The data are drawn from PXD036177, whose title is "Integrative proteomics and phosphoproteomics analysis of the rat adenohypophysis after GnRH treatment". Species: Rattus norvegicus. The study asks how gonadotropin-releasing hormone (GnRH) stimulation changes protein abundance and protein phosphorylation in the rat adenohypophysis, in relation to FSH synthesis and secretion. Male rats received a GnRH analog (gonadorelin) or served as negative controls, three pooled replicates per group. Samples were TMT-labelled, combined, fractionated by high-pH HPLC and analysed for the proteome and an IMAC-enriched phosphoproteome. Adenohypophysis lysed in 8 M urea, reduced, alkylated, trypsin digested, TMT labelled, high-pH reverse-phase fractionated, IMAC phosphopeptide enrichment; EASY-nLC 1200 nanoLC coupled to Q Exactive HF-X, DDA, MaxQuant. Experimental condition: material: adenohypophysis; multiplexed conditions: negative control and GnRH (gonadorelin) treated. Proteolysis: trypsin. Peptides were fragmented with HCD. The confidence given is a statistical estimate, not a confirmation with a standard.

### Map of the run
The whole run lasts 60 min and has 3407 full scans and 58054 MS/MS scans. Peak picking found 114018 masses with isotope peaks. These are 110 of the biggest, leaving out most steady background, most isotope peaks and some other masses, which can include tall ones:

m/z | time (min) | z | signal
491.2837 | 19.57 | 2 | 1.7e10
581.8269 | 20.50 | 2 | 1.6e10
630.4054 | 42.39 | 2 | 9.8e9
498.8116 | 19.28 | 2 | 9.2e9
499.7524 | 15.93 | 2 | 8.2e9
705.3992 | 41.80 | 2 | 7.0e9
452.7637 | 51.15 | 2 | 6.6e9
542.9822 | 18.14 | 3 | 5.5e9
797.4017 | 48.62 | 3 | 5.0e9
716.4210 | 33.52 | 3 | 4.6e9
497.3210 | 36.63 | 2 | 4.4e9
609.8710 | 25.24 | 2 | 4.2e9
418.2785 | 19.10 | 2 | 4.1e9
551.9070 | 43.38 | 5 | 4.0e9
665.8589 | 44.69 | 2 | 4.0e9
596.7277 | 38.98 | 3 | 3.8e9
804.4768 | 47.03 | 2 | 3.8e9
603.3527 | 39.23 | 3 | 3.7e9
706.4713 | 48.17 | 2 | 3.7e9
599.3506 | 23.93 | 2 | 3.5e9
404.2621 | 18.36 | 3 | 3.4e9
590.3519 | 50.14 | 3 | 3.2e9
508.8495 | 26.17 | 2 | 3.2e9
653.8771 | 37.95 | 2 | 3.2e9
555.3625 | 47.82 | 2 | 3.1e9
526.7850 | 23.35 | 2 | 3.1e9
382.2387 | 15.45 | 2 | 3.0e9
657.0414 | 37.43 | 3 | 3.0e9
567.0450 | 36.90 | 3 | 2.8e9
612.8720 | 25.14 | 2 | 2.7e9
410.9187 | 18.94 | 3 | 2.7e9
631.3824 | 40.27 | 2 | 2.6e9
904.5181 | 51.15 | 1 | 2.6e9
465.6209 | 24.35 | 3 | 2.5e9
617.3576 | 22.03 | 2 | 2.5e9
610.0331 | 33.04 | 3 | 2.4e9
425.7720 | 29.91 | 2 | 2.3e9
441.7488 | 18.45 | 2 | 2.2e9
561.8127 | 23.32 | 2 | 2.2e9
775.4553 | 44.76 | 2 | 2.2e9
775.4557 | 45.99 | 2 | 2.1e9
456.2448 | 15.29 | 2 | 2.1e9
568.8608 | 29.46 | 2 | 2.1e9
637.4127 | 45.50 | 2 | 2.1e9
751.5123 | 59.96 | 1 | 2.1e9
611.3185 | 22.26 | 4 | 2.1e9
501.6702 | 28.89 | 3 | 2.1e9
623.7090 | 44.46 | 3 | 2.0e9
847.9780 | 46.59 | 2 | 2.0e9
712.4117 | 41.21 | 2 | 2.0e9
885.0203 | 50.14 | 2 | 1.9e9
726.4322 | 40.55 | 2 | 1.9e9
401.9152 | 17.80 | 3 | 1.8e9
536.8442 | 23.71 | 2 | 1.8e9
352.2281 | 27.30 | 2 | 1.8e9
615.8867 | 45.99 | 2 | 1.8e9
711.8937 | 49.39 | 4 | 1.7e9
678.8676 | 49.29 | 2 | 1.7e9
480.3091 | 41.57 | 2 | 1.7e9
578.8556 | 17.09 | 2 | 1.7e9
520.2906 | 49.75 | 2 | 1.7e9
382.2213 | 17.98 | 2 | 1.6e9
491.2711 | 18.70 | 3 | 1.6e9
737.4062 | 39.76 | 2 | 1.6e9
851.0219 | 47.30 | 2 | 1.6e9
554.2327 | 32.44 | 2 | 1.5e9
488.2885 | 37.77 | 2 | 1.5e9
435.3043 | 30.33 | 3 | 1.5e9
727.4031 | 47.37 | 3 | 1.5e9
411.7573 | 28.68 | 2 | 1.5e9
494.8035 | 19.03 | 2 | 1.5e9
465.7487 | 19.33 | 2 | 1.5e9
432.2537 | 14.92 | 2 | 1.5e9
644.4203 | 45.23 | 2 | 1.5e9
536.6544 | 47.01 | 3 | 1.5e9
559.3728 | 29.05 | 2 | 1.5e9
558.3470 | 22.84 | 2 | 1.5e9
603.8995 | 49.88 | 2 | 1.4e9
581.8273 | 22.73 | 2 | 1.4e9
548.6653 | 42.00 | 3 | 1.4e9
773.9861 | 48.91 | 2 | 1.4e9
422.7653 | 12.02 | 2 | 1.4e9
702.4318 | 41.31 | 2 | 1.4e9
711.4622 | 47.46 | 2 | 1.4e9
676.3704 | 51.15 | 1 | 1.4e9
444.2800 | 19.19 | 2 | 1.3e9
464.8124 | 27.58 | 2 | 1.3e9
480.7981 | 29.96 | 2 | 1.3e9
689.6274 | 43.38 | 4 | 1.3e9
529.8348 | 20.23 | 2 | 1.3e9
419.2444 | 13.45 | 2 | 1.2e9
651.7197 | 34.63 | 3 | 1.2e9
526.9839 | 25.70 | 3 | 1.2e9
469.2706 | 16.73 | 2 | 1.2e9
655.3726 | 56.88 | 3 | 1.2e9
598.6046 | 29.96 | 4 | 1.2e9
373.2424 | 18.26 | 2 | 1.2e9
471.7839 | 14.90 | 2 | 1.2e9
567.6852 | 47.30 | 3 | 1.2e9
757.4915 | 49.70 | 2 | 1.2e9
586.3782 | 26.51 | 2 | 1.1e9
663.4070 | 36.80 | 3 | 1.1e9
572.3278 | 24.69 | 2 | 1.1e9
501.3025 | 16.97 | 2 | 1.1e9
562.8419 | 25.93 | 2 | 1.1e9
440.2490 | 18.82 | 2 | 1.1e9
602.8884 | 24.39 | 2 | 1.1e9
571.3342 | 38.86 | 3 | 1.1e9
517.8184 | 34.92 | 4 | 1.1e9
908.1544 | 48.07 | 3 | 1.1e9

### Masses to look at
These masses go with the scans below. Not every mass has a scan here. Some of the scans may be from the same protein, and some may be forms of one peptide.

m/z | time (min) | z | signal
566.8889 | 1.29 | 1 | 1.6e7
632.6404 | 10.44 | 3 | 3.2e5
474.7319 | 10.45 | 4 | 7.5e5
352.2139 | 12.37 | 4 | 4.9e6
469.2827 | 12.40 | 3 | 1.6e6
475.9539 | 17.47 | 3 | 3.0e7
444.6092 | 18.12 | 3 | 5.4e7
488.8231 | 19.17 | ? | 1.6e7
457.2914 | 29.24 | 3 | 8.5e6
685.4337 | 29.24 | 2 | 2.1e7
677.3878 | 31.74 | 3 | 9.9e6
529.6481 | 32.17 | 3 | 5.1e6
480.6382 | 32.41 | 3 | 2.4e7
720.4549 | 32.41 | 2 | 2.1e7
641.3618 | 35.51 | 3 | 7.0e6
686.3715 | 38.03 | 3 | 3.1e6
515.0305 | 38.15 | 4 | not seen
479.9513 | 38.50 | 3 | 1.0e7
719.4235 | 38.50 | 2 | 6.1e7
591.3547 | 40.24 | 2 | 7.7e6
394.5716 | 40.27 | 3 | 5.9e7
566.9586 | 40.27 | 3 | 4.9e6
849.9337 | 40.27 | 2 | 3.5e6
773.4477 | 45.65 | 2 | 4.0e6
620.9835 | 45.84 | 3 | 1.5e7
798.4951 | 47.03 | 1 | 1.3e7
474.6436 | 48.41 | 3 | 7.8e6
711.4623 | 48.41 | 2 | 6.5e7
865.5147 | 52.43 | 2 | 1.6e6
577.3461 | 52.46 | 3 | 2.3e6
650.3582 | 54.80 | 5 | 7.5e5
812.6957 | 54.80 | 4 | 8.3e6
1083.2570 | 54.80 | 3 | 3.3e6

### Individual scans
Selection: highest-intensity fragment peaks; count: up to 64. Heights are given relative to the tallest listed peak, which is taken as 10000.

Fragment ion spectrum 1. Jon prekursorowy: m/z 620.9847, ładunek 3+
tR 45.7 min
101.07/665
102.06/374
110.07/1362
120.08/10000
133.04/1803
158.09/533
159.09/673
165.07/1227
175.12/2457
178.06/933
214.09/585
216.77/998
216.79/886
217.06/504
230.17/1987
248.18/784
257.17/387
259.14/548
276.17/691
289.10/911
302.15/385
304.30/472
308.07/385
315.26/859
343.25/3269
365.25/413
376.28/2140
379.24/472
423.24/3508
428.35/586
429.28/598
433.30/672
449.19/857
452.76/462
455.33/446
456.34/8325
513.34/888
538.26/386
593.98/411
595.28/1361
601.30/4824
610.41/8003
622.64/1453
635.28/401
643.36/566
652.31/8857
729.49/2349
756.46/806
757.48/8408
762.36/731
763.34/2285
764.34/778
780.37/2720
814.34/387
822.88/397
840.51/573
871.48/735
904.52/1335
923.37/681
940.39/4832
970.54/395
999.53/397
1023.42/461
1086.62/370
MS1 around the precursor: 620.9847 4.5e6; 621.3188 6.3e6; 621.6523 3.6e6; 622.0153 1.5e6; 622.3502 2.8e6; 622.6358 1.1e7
Rank 1: unidentified

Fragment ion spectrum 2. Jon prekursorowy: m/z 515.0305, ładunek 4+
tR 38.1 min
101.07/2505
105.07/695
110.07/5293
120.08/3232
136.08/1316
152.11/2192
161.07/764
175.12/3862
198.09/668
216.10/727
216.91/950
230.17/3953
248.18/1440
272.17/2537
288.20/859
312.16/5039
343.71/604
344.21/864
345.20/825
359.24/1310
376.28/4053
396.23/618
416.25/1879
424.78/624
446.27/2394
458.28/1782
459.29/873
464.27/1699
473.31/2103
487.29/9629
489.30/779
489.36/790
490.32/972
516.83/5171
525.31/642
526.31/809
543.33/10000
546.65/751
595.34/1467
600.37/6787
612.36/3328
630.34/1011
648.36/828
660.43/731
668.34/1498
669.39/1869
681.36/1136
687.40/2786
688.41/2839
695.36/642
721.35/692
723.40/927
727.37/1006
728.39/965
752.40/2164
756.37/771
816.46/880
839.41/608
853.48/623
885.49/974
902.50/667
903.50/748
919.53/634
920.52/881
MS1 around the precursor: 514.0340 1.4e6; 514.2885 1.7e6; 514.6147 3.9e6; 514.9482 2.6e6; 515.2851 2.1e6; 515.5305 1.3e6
Rank 1: (tmt)-SFPC(cam)FDEPN(deam)K(tmt)K(tmt)
Posterior probability: 65%
Protein: Glutamyl aminopeptidase (Enpep, P50123), if the peptide is right
Fragment ions:
mz,ion
120.08,imm F
230.17,tag ion
376.28,y(1)
424.78,y(3)^2
464.27,b(2)
473.31,y(4)^2
595.34,y(6)^2
721.35,b(4)

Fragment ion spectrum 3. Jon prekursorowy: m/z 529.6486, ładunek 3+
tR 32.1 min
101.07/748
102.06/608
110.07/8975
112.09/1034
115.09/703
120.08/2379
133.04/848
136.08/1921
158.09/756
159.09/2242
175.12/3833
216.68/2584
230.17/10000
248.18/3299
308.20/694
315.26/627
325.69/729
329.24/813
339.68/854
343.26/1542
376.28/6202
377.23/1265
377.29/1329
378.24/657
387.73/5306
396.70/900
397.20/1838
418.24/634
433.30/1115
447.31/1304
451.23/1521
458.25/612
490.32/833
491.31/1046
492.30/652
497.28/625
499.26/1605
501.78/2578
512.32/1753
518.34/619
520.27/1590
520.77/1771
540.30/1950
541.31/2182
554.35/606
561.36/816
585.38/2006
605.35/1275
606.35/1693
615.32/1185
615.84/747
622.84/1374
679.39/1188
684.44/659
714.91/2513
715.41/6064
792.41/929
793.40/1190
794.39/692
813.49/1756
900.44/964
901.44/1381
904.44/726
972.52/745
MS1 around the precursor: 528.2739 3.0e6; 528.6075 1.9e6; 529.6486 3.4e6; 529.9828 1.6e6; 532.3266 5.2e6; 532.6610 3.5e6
Rank 1: no peptide assigned

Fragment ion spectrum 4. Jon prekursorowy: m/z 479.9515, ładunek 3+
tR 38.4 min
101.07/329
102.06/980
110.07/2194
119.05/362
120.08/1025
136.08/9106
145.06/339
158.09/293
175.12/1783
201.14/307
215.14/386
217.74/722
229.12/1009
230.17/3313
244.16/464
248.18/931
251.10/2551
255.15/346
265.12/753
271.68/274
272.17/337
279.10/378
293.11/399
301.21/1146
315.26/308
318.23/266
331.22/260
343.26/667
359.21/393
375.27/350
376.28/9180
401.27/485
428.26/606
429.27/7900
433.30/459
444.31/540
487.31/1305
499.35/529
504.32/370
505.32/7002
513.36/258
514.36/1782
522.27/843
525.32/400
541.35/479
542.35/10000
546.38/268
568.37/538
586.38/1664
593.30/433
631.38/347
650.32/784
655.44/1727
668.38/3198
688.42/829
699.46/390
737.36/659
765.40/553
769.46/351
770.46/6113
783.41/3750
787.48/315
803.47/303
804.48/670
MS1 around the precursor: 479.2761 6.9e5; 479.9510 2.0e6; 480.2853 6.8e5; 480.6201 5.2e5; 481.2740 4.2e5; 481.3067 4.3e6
Rank 1: (tmt)-AQLLDYEK(tmt)
Posterior probability: 99%
Protein: Glutamyl aminopeptidase (Enpep, P50123)
Fragment ions:
mz,ion
101.07,imm Q
102.06,imm E
136.08,imm Y
229.12,LD internal
230.17,tag ion
244.16,y(2)-H2O^2
251.10,DY-CO internal
265.12,YE-CO internal
279.10,DY internal
293.11,YE internal
301.21,b(1)
376.28,y(1)
401.27,a(2)
429.27,b(2)
487.31,y(2)-H2O
505.32,y(2)
514.36,a(3)
525.32,b(3)-NH3
542.35,b(3)
655.44,b(4)
668.38,y(3)
765.40,y(4)-H2O
770.46,b(5)
783.41,y(4)

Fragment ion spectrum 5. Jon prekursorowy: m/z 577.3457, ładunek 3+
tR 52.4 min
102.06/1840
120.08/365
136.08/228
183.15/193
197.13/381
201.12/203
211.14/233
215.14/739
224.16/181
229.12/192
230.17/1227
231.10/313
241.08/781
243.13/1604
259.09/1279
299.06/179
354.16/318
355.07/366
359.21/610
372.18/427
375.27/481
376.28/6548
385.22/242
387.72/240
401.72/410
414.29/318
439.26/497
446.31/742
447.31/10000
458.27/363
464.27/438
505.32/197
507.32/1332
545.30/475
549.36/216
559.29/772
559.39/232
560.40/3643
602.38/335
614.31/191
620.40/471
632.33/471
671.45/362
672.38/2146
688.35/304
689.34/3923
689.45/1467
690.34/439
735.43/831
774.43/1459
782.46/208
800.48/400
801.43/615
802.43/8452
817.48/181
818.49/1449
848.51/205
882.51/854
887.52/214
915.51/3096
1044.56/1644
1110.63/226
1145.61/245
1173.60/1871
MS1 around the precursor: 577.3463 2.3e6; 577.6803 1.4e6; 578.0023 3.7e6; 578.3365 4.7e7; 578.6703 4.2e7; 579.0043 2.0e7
Rank 1: (tmt)-EAELPLIDLMK(tmt)
Posterior probability: 99%
Protein: E1A-binding protein p400 (Ep400, A0A0G2JU09)
Fragment ions:
mz,ion
102.06,imm E
230.17,tag ion
359.21,b(1)
376.28,y(1)
507.32,y(2)
559.29,b(3)
620.40,y(3)
672.38,b(4)
735.43,y(4)
848.51,y(5)
882.51,b(6)
1110.63,b(8)

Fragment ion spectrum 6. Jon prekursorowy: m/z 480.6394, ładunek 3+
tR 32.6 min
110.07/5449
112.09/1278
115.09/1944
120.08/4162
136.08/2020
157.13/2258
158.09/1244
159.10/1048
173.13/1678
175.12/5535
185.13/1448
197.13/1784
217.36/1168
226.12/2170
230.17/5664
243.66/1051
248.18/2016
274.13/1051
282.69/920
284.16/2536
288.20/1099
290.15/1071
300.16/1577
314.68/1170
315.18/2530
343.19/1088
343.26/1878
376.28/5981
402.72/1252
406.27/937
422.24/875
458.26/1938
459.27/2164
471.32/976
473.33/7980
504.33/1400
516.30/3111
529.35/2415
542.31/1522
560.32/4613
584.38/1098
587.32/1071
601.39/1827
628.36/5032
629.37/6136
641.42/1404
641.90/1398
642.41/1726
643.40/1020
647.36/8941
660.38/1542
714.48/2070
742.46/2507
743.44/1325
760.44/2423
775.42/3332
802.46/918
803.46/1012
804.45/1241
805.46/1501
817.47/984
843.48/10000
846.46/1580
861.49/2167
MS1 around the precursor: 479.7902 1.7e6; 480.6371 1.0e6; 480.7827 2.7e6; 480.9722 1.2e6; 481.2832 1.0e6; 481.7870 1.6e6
Rank 1: (tmt)-QSAILPQPK(tmt)
Posterior probability: 99%
Protein: Protein SET (Set, Q63945)
Fragment ions:
mz,ion
230.17,tag ion
376.28,y(1)
406.27,y(5)^2
473.33,y(2)
516.30,b(3)
601.39,y(3)
629.37,b(4)
714.48,a(5)
742.46,b(5)

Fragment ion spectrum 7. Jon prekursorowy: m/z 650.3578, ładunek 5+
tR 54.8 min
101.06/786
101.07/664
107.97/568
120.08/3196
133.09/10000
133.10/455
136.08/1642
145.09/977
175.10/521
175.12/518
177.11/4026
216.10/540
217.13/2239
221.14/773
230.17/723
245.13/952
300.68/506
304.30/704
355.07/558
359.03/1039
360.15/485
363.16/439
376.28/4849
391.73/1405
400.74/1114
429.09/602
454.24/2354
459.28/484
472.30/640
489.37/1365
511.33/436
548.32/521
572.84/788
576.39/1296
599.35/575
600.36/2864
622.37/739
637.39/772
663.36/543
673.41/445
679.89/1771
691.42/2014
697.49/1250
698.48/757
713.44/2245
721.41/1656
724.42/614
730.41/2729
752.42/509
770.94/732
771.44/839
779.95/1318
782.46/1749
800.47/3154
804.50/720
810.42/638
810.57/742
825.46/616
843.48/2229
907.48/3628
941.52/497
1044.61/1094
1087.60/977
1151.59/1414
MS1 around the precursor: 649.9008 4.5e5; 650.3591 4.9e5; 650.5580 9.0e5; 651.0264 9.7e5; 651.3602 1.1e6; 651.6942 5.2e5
Rank 1: (tmt)-K(tmt)VNAEGSVDTVFSQVC(cam)TYLDSLK(tmt)
Posterior probability: 90%
Protein: Adenylate kinase isoenzyme 1 (Ak1, P39069)
Fragment ions:
mz,ion
101.07,imm Q
120.08,imm F
136.08,imm Y
230.17,tag ion
363.16,FSQ internal
376.28,y(1)
489.37,y(2)
572.84,b(7)^2
576.39,y(3)
622.37,b(8)^2
673.41,y(4)-H2O
679.89,b(9)^2
691.42,y(4)
721.41,b(10)-H2O^2
730.41,b(10)^2
770.94,b(11)-H2O^2
771.44,b(11)-NH3^2
779.95,b(11)^2
804.50,y(5)
Another precursor seems to contribute: (tmt)-LEQISPFPFDLIM(ox)R, charge 3, m/z 651.03; its peaks: y(1) 175.12, b(2) 472.30, y(4) 548.32, b(3) 600.36, b(4) 713.44, b(5) 800.47, y(6) 810.42, y(7) 907.48, y(9) 1151.59

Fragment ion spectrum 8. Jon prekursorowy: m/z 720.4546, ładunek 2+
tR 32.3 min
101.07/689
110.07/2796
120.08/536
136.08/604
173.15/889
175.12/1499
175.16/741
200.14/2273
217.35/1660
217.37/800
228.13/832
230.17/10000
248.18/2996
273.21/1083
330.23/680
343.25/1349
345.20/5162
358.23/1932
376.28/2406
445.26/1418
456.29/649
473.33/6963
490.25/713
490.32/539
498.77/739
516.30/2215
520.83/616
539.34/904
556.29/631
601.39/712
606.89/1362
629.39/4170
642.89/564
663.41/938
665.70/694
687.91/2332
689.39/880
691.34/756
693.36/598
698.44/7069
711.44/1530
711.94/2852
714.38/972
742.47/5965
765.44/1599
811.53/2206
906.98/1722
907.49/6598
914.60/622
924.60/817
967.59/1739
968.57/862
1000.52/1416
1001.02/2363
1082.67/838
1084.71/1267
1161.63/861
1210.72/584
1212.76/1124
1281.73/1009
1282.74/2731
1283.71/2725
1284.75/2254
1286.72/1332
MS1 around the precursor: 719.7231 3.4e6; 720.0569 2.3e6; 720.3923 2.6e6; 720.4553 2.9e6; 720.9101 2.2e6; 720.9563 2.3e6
The same neutral mass as scan 6, in a different charge state and at about the same time. Recurring here: scan 6's b(3), b(4), b(5), y(1), y(2) and y(3).
Rank 1: (tmt)-QSAILPQPK(tmt)
Posterior probability: 99%
Protein: Protein SET (Set, Q63945)
Fragment ions:
mz,ion
101.07,imm Q
230.17,tag ion
330.23,a(1)
358.23,b(1)
376.28,y(1)
445.26,b(2)
456.29,y(2)-NH3
473.33,y(2)
516.30,b(3)
601.39,y(3)
629.39,b(4)
698.44,y(4)
711.44,precursor-H2O^2
711.94,precursor-NH3^2
742.47,b(5)
811.53,y(5)
924.60,y(6)
967.59,b(7)
1082.67,y(8)

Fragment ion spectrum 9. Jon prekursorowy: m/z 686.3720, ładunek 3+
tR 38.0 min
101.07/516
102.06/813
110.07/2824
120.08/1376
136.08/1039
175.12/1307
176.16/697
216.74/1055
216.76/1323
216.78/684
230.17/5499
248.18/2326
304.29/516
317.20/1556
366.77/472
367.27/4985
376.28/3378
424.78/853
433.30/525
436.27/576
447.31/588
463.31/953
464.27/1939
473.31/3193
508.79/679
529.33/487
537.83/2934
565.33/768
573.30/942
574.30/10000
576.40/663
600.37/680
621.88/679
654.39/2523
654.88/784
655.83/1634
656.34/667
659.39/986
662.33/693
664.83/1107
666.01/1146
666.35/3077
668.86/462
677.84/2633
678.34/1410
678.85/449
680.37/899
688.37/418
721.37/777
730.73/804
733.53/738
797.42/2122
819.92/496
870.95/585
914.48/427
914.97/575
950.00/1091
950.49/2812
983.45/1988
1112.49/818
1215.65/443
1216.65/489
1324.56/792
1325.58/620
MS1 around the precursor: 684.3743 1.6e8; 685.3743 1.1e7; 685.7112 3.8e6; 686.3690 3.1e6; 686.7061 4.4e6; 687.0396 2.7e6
Rank 1: (tmt)-SFPC(cam)FDEPN(deam)K(tmt)K(tmt)
Posterior probability: 99%
Protein: Glutamyl aminopeptidase (Enpep, P50123)
Fragment ions:
mz,ion
102.06,imm E
120.08,imm F
230.17,tag ion
317.20,b(1)
367.27,y(2)^2
376.28,y(1)
424.78,y(3)^2
436.27,a(2)
464.27,b(2)
473.31,y(4)^2
529.33,y(5)-NH3^2
537.83,y(5)^2
680.37,precursor-H2O^3
721.37,b(4)
733.53,y(2)
797.42,y(9)^2
870.95,y(10)^2
983.45,b(6)
1112.49,b(7)
1324.56,b(9)

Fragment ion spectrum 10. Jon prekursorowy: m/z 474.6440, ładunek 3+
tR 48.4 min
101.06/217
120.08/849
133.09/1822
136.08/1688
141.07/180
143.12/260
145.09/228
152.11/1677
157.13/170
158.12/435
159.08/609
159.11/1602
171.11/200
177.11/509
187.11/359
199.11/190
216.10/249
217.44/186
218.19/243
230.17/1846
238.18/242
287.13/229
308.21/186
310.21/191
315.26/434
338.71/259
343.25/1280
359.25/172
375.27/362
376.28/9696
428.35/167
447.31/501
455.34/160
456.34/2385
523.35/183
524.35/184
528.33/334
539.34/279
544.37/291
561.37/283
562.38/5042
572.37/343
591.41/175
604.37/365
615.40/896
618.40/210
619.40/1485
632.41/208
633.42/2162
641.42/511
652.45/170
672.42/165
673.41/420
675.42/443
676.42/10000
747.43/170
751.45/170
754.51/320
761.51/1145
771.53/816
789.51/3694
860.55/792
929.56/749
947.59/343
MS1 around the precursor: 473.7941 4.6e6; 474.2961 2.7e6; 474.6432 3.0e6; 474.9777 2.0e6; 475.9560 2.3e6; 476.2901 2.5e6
Rank 1: (tmt)-LLYGLASVK(tmt)
Posterior probability: 99%
Protein: Glutamyl aminopeptidase (Enpep, P50123)
Fragment ions:
mz,ion
136.08,imm Y
141.07,AS-H2O internal
143.12,GL-CO internal
159.08,AS internal
159.11,SV-CO internal
171.11,GL internal
187.11,SV internal
230.17,tag ion
238.18,y(2)^2
308.21,y(4)-H2O^2
315.26,a(1)
343.25,b(1)
359.25,y(1)-NH3
376.28,y(1)
428.35,a(2)
456.34,b(2)
544.37,y(3)-H2O
562.38,y(3)
591.41,a(3)
615.40,y(4)-H2O
619.40,b(3)
633.42,y(4)
676.42,b(4)
761.51,a(5)
789.51,b(5)
860.55,b(6)
929.56,b(7)-H2O
947.59,b(7)

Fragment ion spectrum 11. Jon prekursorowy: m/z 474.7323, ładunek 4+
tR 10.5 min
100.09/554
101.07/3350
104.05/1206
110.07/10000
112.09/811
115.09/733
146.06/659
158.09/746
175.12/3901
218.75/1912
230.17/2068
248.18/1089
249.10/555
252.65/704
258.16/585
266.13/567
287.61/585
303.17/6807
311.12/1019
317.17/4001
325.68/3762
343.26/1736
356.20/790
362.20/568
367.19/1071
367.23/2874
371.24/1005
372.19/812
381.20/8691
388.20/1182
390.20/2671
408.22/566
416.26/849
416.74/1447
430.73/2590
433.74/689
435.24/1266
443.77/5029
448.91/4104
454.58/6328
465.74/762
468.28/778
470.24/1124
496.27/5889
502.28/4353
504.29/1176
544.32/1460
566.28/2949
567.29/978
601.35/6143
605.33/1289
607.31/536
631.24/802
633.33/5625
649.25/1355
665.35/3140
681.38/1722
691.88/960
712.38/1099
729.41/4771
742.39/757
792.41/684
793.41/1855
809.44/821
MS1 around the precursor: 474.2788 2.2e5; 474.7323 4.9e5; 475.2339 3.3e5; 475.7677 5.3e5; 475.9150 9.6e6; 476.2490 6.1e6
Rank 1: (ac)-MHHGSGPQNVQHQLQR
Posterior probability: 99%
Protein: E1A-binding protein p400 (Ep400, A0A0G2JU09)
Fragment ions:
mz,ion
101.07,imm Q
104.05,imm M
110.07,imm H
112.09,imm R-NH3
146.06,a(1)
158.09,y(1)-NH3
175.12,y(1)
287.61,b(5)-H2O^2
303.17,y(2)
311.12,b(2)
416.26,y(3)
544.32,y(4)
567.29,y(9)-NH3^2
631.24,b(6)-H2O
649.25,b(6)
681.38,y(5)
792.41,y(6)-NH3
793.41,y(14)^2
809.44,y(6)

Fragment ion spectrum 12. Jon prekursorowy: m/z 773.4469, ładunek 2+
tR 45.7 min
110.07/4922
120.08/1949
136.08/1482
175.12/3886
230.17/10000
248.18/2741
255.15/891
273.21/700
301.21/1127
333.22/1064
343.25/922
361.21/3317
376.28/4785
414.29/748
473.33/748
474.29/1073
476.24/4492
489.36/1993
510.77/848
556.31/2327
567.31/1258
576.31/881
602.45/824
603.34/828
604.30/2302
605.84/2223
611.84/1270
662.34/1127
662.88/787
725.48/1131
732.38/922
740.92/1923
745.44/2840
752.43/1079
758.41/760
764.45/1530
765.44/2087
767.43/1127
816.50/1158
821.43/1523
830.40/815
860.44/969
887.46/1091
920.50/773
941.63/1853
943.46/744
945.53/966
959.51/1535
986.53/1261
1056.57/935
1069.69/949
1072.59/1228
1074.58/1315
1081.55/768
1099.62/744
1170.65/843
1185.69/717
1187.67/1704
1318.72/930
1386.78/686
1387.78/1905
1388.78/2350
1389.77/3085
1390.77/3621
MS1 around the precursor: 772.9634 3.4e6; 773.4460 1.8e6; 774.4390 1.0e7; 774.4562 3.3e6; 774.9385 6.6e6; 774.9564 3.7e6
Rank 1: (tmt)-ALYEDVILQPR
Posterior probability: 90%
Protein: E1A-binding protein p400 (Ep400, A0A0G2JU09)
Fragment ions:
mz,ion
136.08,imm Y
175.12,y(1)
230.17,tag ion
255.15,y(2)-NH3
273.21,a(1)
301.21,b(1)
414.29,b(2)
725.48,y(6)
764.45,precursor-H2O^2
821.43,b(5)
920.50,b(6)
Another precursor seems to contribute: (tmt)-MIEEAGVIISTR, charge 2, m/z 774.44; its peaks: b(3) 603.34, b(4) 732.38, y(8) 816.50, b(6) 860.44, y(9) 945.53, b(7) 959.51, b(8) 1072.59, y(11) 1187.67

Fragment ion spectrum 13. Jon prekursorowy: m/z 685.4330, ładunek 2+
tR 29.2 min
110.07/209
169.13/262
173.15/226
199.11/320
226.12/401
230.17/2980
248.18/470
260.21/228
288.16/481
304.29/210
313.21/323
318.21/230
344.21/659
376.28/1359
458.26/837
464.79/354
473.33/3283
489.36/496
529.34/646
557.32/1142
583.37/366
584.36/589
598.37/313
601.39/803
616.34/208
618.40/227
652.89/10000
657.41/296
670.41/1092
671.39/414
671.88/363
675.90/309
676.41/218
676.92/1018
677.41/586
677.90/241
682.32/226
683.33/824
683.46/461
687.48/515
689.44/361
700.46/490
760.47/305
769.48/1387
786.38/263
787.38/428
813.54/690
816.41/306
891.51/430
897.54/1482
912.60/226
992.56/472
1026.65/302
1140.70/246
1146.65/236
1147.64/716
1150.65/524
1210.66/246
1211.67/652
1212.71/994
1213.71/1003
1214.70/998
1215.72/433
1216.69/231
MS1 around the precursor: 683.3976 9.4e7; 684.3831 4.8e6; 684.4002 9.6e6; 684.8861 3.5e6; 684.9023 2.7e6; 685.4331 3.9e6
Rank 1: (tmt)-NNVLVQPK(tmt)
Posterior probability: 99%
Protein: Small G protein signaling modulator 2 (Sgsm2, A0A0U1RS33)
Fragment ions:
mz,ion
230.17,tag ion
344.21,b(1)
376.28,y(1)
458.26,b(2)
473.33,y(2)
529.34,a(3)
557.32,b(3)
583.37,y(3)-H2O
584.36,y(3)-NH3
601.39,y(3)
670.41,b(4)
676.92,precursor-NH3^2
700.46,y(4)
769.48,b(5)
813.54,y(5)
897.54,b(6)
1026.65,y(7)

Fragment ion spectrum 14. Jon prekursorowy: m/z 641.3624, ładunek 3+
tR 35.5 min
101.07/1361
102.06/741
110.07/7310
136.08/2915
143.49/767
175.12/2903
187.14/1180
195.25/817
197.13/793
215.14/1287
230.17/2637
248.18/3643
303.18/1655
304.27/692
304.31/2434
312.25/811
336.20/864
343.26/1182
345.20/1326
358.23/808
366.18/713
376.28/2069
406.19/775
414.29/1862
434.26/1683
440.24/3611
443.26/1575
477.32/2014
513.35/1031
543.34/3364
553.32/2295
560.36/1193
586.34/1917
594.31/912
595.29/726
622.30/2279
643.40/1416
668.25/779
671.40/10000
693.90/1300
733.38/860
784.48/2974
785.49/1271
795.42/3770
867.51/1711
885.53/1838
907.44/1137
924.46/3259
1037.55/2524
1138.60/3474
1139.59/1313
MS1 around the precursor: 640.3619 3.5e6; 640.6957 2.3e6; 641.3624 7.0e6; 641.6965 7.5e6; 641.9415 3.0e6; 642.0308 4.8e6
Rank 1: (tmt)-LAEQITLENQIHQR
Posterior probability: 99%
Protein: E1A-binding protein p400 (Ep400, A0A0G2JU09)
Fragment ions:
mz,ion
101.07,imm Q
102.06,imm E
110.07,imm H
175.12,y(1)
187.14,IT-CO internal
197.13,IT-H2O internal
215.14,IT internal
230.17,tag ion
303.18,y(2)
343.26,b(1)
414.29,b(2)
440.24,y(3)
543.34,b(3)
553.32,y(4)
643.40,a(4)
671.40,b(4)
784.48,b(5)
795.42,y(6)
867.51,b(6)-H2O
885.53,b(6)
907.44,y(7)-NH3
924.46,y(7)
1037.55,y(8)
1138.60,y(9)

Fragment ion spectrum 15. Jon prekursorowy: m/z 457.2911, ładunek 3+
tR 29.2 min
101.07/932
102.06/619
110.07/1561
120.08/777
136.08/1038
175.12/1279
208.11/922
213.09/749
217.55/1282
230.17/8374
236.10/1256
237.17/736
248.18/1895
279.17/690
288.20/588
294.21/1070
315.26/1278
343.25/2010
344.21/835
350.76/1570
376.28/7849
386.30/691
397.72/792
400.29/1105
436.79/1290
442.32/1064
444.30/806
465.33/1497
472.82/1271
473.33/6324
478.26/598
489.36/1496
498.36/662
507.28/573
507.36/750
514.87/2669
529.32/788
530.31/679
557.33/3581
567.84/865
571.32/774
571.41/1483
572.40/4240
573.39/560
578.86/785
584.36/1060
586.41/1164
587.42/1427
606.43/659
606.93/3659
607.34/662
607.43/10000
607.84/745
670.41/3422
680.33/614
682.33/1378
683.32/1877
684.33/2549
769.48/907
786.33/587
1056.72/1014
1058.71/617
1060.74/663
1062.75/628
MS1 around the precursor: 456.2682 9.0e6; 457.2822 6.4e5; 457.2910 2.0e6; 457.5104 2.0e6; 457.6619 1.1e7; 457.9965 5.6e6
The same neutral mass as scan 13, at another charge and at about the same time. Recurring here: scan 13's b(1), b(3), b(4), b(5), y(1) and y(2).
Rank 1: (tmt)-NNVLVQPK(tmt)
Posterior probability: 99%
Protein: Small G protein signaling modulator 2 (Sgsm2, A0A0U1RS33)
Fragment ions:
mz,ion
101.07,imm Q
230.17,tag ion
237.17,y(2)^2
344.21,b(1)
376.28,y(1)
473.33,y(2)
557.33,b(3)
584.36,y(3)-NH3
670.41,b(4)
769.48,b(5)

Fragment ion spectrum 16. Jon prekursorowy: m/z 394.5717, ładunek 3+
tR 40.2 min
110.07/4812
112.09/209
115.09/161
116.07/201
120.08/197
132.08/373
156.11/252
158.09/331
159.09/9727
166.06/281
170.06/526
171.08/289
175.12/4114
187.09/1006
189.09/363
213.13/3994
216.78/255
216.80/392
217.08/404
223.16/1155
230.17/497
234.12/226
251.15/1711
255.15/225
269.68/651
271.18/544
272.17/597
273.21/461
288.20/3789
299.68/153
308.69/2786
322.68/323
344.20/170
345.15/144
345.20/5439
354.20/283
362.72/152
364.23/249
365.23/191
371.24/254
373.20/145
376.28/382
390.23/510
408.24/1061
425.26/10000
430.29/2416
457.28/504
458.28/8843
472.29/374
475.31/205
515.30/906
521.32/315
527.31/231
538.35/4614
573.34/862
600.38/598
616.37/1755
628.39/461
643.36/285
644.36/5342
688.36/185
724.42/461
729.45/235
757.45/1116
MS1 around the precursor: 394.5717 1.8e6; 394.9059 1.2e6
Rank 1: (tmt)-DLWLHIR
Posterior probability: 99%
Protein: Glutamyl aminopeptidase (Enpep, P50123)
Fragment ions:
mz,ion
110.07,imm H
112.09,imm R-NH3
158.09,y(1)-NH3
159.09,imm W
175.12,y(1)
213.13,y(3)^2
223.16,LH-CO internal
230.17,tag ion
251.15,LH internal
269.68,y(4)^2
271.18,y(2)-NH3
288.20,y(2)
345.20,b(1)
354.20,y(5)-NH3^2
362.72,y(5)^2
364.23,LHI internal
408.24,y(3)-NH3
425.26,y(3)
430.29,a(2)
458.28,b(2)
521.32,y(4)-NH3
538.35,y(4)
616.37,a(3)
644.36,b(3)
724.42,y(5)
729.45,a(4)
757.45,b(4)

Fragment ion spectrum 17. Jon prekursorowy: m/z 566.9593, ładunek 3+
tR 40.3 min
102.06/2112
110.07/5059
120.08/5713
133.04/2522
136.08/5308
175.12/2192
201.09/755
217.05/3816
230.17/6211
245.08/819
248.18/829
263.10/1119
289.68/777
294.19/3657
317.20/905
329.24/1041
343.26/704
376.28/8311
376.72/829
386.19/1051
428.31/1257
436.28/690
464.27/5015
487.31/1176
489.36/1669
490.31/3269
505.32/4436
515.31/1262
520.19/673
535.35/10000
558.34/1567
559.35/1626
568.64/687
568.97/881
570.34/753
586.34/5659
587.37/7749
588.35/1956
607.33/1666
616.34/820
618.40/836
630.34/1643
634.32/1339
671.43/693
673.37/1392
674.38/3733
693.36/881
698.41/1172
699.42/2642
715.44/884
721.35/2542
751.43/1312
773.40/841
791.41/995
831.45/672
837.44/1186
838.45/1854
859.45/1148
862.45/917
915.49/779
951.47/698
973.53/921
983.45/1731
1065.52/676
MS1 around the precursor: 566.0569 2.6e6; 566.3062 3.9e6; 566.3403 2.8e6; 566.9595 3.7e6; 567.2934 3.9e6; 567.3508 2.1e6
Compared with scan 9, the neutral mass is about 358.24 Da lighter. The peaks in common include scan 9's b(1), b(2), b(4), b(6) and y(1). Moved by the same mass, divided by the ion's charge: that scan's y(4)^2 to 294.19 (y(3)^2 here).
Rank 1: (tmt)-SFPC(cam)FDEPNK(tmt)
Posterior probability: 99%
Protein: Glutamyl aminopeptidase (Enpep, P50123)
Fragment ions:
mz,ion
102.06,imm E
120.08,imm F
133.04,imm C(cam)
230.17,tag ion
294.19,y(3)^2
317.20,b(1)
376.28,y(1)
436.28,a(2)
464.27,b(2)
490.31,y(2)
520.19,PC(cam)FD internal
570.34,y(3)-NH3
587.37,y(3)
693.36,a(4)
698.41,y(4)-H2O
721.35,b(4)
831.45,y(5)
983.45,b(6)

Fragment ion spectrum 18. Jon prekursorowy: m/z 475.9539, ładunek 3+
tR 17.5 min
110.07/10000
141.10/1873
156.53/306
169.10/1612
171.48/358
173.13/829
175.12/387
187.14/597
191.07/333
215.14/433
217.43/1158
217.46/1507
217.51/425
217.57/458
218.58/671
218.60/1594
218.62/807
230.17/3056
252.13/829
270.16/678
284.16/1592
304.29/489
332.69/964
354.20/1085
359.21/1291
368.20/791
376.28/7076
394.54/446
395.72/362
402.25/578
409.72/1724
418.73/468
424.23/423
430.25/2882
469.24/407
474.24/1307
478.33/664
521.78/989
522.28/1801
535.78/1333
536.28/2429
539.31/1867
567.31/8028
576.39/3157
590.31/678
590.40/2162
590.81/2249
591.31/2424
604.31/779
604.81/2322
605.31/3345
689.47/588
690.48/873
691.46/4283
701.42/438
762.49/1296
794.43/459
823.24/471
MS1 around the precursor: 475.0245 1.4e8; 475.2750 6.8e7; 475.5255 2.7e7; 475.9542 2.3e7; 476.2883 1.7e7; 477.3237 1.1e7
Rank 1: (tmt)-EAHPATLTK(tmt)
Posterior probability: 99%
Protein: Small G protein signaling modulator 2 (Sgsm2, A0A0U1RS33)
Fragment ions:
mz,ion
110.07,imm H
141.10,PA-CO internal
169.10,PA internal
187.14,TL-CO internal
215.14,TL internal
230.17,tag ion
284.16,b(3)^2
332.69,b(4)^2
359.21,b(1)
368.20,b(5)^2
376.28,y(1)
402.25,a(2)
409.72,b(6)-H2O^2
418.73,b(6)^2
430.25,b(2)
539.31,a(3)
567.31,b(3)
590.40,y(3)
691.46,y(4)
762.49,y(5)

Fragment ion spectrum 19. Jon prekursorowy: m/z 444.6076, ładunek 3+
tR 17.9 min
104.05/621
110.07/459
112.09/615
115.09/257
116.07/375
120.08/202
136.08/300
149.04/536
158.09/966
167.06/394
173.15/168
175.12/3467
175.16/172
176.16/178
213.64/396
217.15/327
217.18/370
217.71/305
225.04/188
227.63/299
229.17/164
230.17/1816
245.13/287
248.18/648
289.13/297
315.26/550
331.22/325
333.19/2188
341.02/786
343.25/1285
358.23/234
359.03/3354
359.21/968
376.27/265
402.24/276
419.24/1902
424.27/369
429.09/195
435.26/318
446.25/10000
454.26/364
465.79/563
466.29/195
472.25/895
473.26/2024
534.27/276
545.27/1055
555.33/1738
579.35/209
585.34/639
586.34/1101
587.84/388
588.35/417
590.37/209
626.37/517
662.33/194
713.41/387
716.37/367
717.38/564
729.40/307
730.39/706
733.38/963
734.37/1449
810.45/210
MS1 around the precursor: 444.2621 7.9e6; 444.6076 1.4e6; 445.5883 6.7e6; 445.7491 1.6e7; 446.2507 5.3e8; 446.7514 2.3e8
Rank 1: not identified

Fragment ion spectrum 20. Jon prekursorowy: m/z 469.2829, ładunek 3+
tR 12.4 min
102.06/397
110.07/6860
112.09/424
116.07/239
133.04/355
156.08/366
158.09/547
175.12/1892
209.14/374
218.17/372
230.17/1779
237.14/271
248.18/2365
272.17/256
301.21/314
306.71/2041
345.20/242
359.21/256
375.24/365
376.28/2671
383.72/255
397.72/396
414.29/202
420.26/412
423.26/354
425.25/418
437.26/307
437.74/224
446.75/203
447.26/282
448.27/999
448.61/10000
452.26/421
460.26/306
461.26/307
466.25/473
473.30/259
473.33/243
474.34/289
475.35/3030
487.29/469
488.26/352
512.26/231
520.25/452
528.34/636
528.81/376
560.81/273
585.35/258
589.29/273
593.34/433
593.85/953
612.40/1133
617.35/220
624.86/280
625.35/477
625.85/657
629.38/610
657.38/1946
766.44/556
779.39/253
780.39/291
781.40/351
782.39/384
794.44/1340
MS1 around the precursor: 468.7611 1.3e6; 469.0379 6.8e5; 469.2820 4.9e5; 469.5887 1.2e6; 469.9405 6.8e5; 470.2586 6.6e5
Rank 1: (tmt)-ALNEHHVK(tmt)
Posterior probability: 99%
Protein: KRR1 small subunit processome component (Krr1, A6IGI0)
Fragment ions:
mz,ion
102.06,imm E
110.07,imm H
230.17,tag ion
301.21,b(1)
306.71,y(3)^2
375.24,y(4)^2
376.28,y(1)
397.72,b(5)^2
414.29,b(2)
466.25,b(6)^2
475.35,y(2)
528.34,b(3)
612.40,y(3)
629.38,a(4)
657.38,b(4)
766.44,a(5)
794.44,b(5)

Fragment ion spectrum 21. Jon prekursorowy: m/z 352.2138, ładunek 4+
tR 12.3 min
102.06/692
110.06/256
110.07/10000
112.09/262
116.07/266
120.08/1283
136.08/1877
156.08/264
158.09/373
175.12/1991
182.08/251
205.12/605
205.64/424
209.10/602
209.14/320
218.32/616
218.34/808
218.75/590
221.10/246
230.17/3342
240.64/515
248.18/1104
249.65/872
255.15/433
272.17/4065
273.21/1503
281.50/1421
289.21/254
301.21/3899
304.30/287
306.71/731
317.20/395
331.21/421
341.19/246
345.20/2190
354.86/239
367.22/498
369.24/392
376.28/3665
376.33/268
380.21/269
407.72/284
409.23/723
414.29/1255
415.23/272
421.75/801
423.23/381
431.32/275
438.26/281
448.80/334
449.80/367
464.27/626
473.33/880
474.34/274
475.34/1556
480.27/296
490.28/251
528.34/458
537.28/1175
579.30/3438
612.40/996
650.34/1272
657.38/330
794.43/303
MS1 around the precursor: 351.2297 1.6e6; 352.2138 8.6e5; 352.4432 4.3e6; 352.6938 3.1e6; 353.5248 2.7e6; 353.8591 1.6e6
Same neutral mass as scan 20, at another charge and at about the same time. Shared peaks include that scan's b(2), b(3), b(4), b(5), y(1), y(2), y(3) and y(3)^2.
Rank 1: (tmt)-ALNEHHVK(tmt)
Posterior probability: 99%
Protein: KRR1 small subunit processome component (Krr1, A6IGI0)
Fragment ions:
mz,ion
102.06,imm E
110.07,imm H
230.17,tag ion
273.21,a(1)
301.21,b(1)
306.71,y(3)^2
376.28,y(1)
414.29,b(2)
475.34,y(2)
528.34,b(3)
612.40,y(3)
657.38,b(4)
794.43,b(5)

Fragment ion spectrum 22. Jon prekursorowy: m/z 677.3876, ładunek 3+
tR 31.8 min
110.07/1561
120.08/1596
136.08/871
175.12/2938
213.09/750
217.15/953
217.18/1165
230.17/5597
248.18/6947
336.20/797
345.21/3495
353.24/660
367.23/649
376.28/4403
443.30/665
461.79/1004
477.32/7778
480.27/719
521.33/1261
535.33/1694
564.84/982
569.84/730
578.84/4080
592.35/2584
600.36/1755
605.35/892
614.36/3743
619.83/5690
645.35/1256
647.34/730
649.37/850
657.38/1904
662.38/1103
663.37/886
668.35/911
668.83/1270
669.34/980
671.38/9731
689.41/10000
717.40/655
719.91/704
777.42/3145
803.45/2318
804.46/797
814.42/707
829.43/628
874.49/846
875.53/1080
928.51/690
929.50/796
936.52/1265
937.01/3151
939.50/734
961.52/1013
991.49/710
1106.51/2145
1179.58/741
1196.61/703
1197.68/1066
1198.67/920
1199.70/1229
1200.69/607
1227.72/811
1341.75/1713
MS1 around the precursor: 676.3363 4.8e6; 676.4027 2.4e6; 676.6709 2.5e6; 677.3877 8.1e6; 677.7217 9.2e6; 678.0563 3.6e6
Rank 1: (tmt)-GRPPIATFSANPDTK(tmt)
Posterior probability: 99%
Protein: E1A-binding protein p400 (Ep400, A0A0G2JU09)
Fragment ions:
mz,ion
120.08,imm F
213.09,PD internal
230.17,tag ion
336.20,y(4)-H2O^2
345.21,y(4)^2
367.23,b(5)-NH3^2
376.28,y(1)
443.30,b(2)
461.79,b(7)^2
477.32,y(2)
569.84,b(9)-H2O^2
578.84,b(9)^2
592.35,y(3)
605.35,b(10)-H2O^2
614.36,b(10)^2
662.38,b(11)-H2O^2
671.38,b(11)^2
689.41,y(4)
719.91,b(12)^2
777.42,b(13)^2
803.45,y(5)
874.49,y(6)
961.52,y(7)
1227.72,b(10)
1341.75,b(11)

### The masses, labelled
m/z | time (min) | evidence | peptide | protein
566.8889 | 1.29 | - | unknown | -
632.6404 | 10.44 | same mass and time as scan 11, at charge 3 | (ac)-MHHGSGPQNVQHQLQR | Ep400
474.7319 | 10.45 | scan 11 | (ac)-MHHGSGPQNVQHQLQR | Ep400
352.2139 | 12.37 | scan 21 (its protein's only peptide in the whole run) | (tmt)-ALNEHHVK(tmt) | Krr1 (rests on one peptide)
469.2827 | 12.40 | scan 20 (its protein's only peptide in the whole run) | (tmt)-ALNEHHVK(tmt) | Krr1 (rests on one peptide)
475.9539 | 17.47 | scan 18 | (tmt)-EAHPATLTK(tmt) | Sgsm2
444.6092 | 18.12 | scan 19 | unknown | -
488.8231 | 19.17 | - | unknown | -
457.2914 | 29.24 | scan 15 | (tmt)-NNVLVQPK(tmt) | Sgsm2
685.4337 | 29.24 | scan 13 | (tmt)-NNVLVQPK(tmt) | Sgsm2
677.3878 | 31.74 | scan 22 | (tmt)-GRPPIATFSANPDTK(tmt) | Ep400
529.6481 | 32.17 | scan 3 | unknown | -
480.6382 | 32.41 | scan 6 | (tmt)-QSAILPQPK(tmt) | Set
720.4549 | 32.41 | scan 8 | (tmt)-QSAILPQPK(tmt) | Set
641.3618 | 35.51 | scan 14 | (tmt)-LAEQITLENQIHQR | Ep400
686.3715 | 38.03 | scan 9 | (tmt)-SFPC(cam)FDEPN(deam)K(tmt)K(tmt) | Enpep
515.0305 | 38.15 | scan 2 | (tmt)-SFPC(cam)FDEPN(deam)K(tmt)K(tmt) (uncertain) | Enpep, if the peptide is right
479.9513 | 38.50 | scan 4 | (tmt)-AQLLDYEK(tmt) | Enpep
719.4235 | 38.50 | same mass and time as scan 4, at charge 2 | (tmt)-AQLLDYEK(tmt) | Enpep
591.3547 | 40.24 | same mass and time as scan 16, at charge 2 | (tmt)-DLWLHIR | Enpep
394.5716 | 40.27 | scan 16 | (tmt)-DLWLHIR | Enpep
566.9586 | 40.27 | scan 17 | (tmt)-SFPC(cam)FDEPNK(tmt) | Enpep
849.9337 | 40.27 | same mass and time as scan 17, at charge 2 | (tmt)-SFPC(cam)FDEPNK(tmt) | Enpep
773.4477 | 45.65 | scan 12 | (tmt)-ALYEDVILQPR | Ep400
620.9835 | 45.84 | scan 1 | unknown | -
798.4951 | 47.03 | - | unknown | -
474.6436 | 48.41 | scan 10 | (tmt)-LLYGLASVK(tmt) | Enpep
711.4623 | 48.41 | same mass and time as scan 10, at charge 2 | (tmt)-LLYGLASVK(tmt) | Enpep
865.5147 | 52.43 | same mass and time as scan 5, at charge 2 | (tmt)-EAELPLIDLMK(tmt) | Ep400
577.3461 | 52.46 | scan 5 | (tmt)-EAELPLIDLMK(tmt) | Ep400
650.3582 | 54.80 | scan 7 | (tmt)-K(tmt)VNAEGSVDTVFSQVC(cam)TYLDSLK(tmt) | Ak1
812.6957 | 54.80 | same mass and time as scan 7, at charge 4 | (tmt)-K(tmt)VNAEGSVDTVFSQVC(cam)TYLDSLK(tmt) | Ak1
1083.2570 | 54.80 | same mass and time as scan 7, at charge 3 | (tmt)-K(tmt)VNAEGSVDTVFSQVC(cam)TYLDSLK(tmt) | Ak1

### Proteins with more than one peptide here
- Scans 4, 9, 10, 16 and 17: 5 peptides of Glutamyl aminopeptidase (Enpep, P50123). These scans cover residues 123-129, 222-232, 659-666 and 810-818 of its 945 residues. Scan 2 may belong here too.
- Scans 5, 11, 12, 14 and 22: 5 peptides of E1A-binding protein p400 (Ep400, A0A0G2JU09). These scans cover residues 1-16, 770-783, 977-987, 1333-1343 and 1503-1517 of its 3152 residues.
- Scans 13, 15 and 18: 2 peptides of Small G protein signaling modulator 2 (Sgsm2, A0A0U1RS33). These scans cover residues 263-270 and 668-676 of its 1050 residues.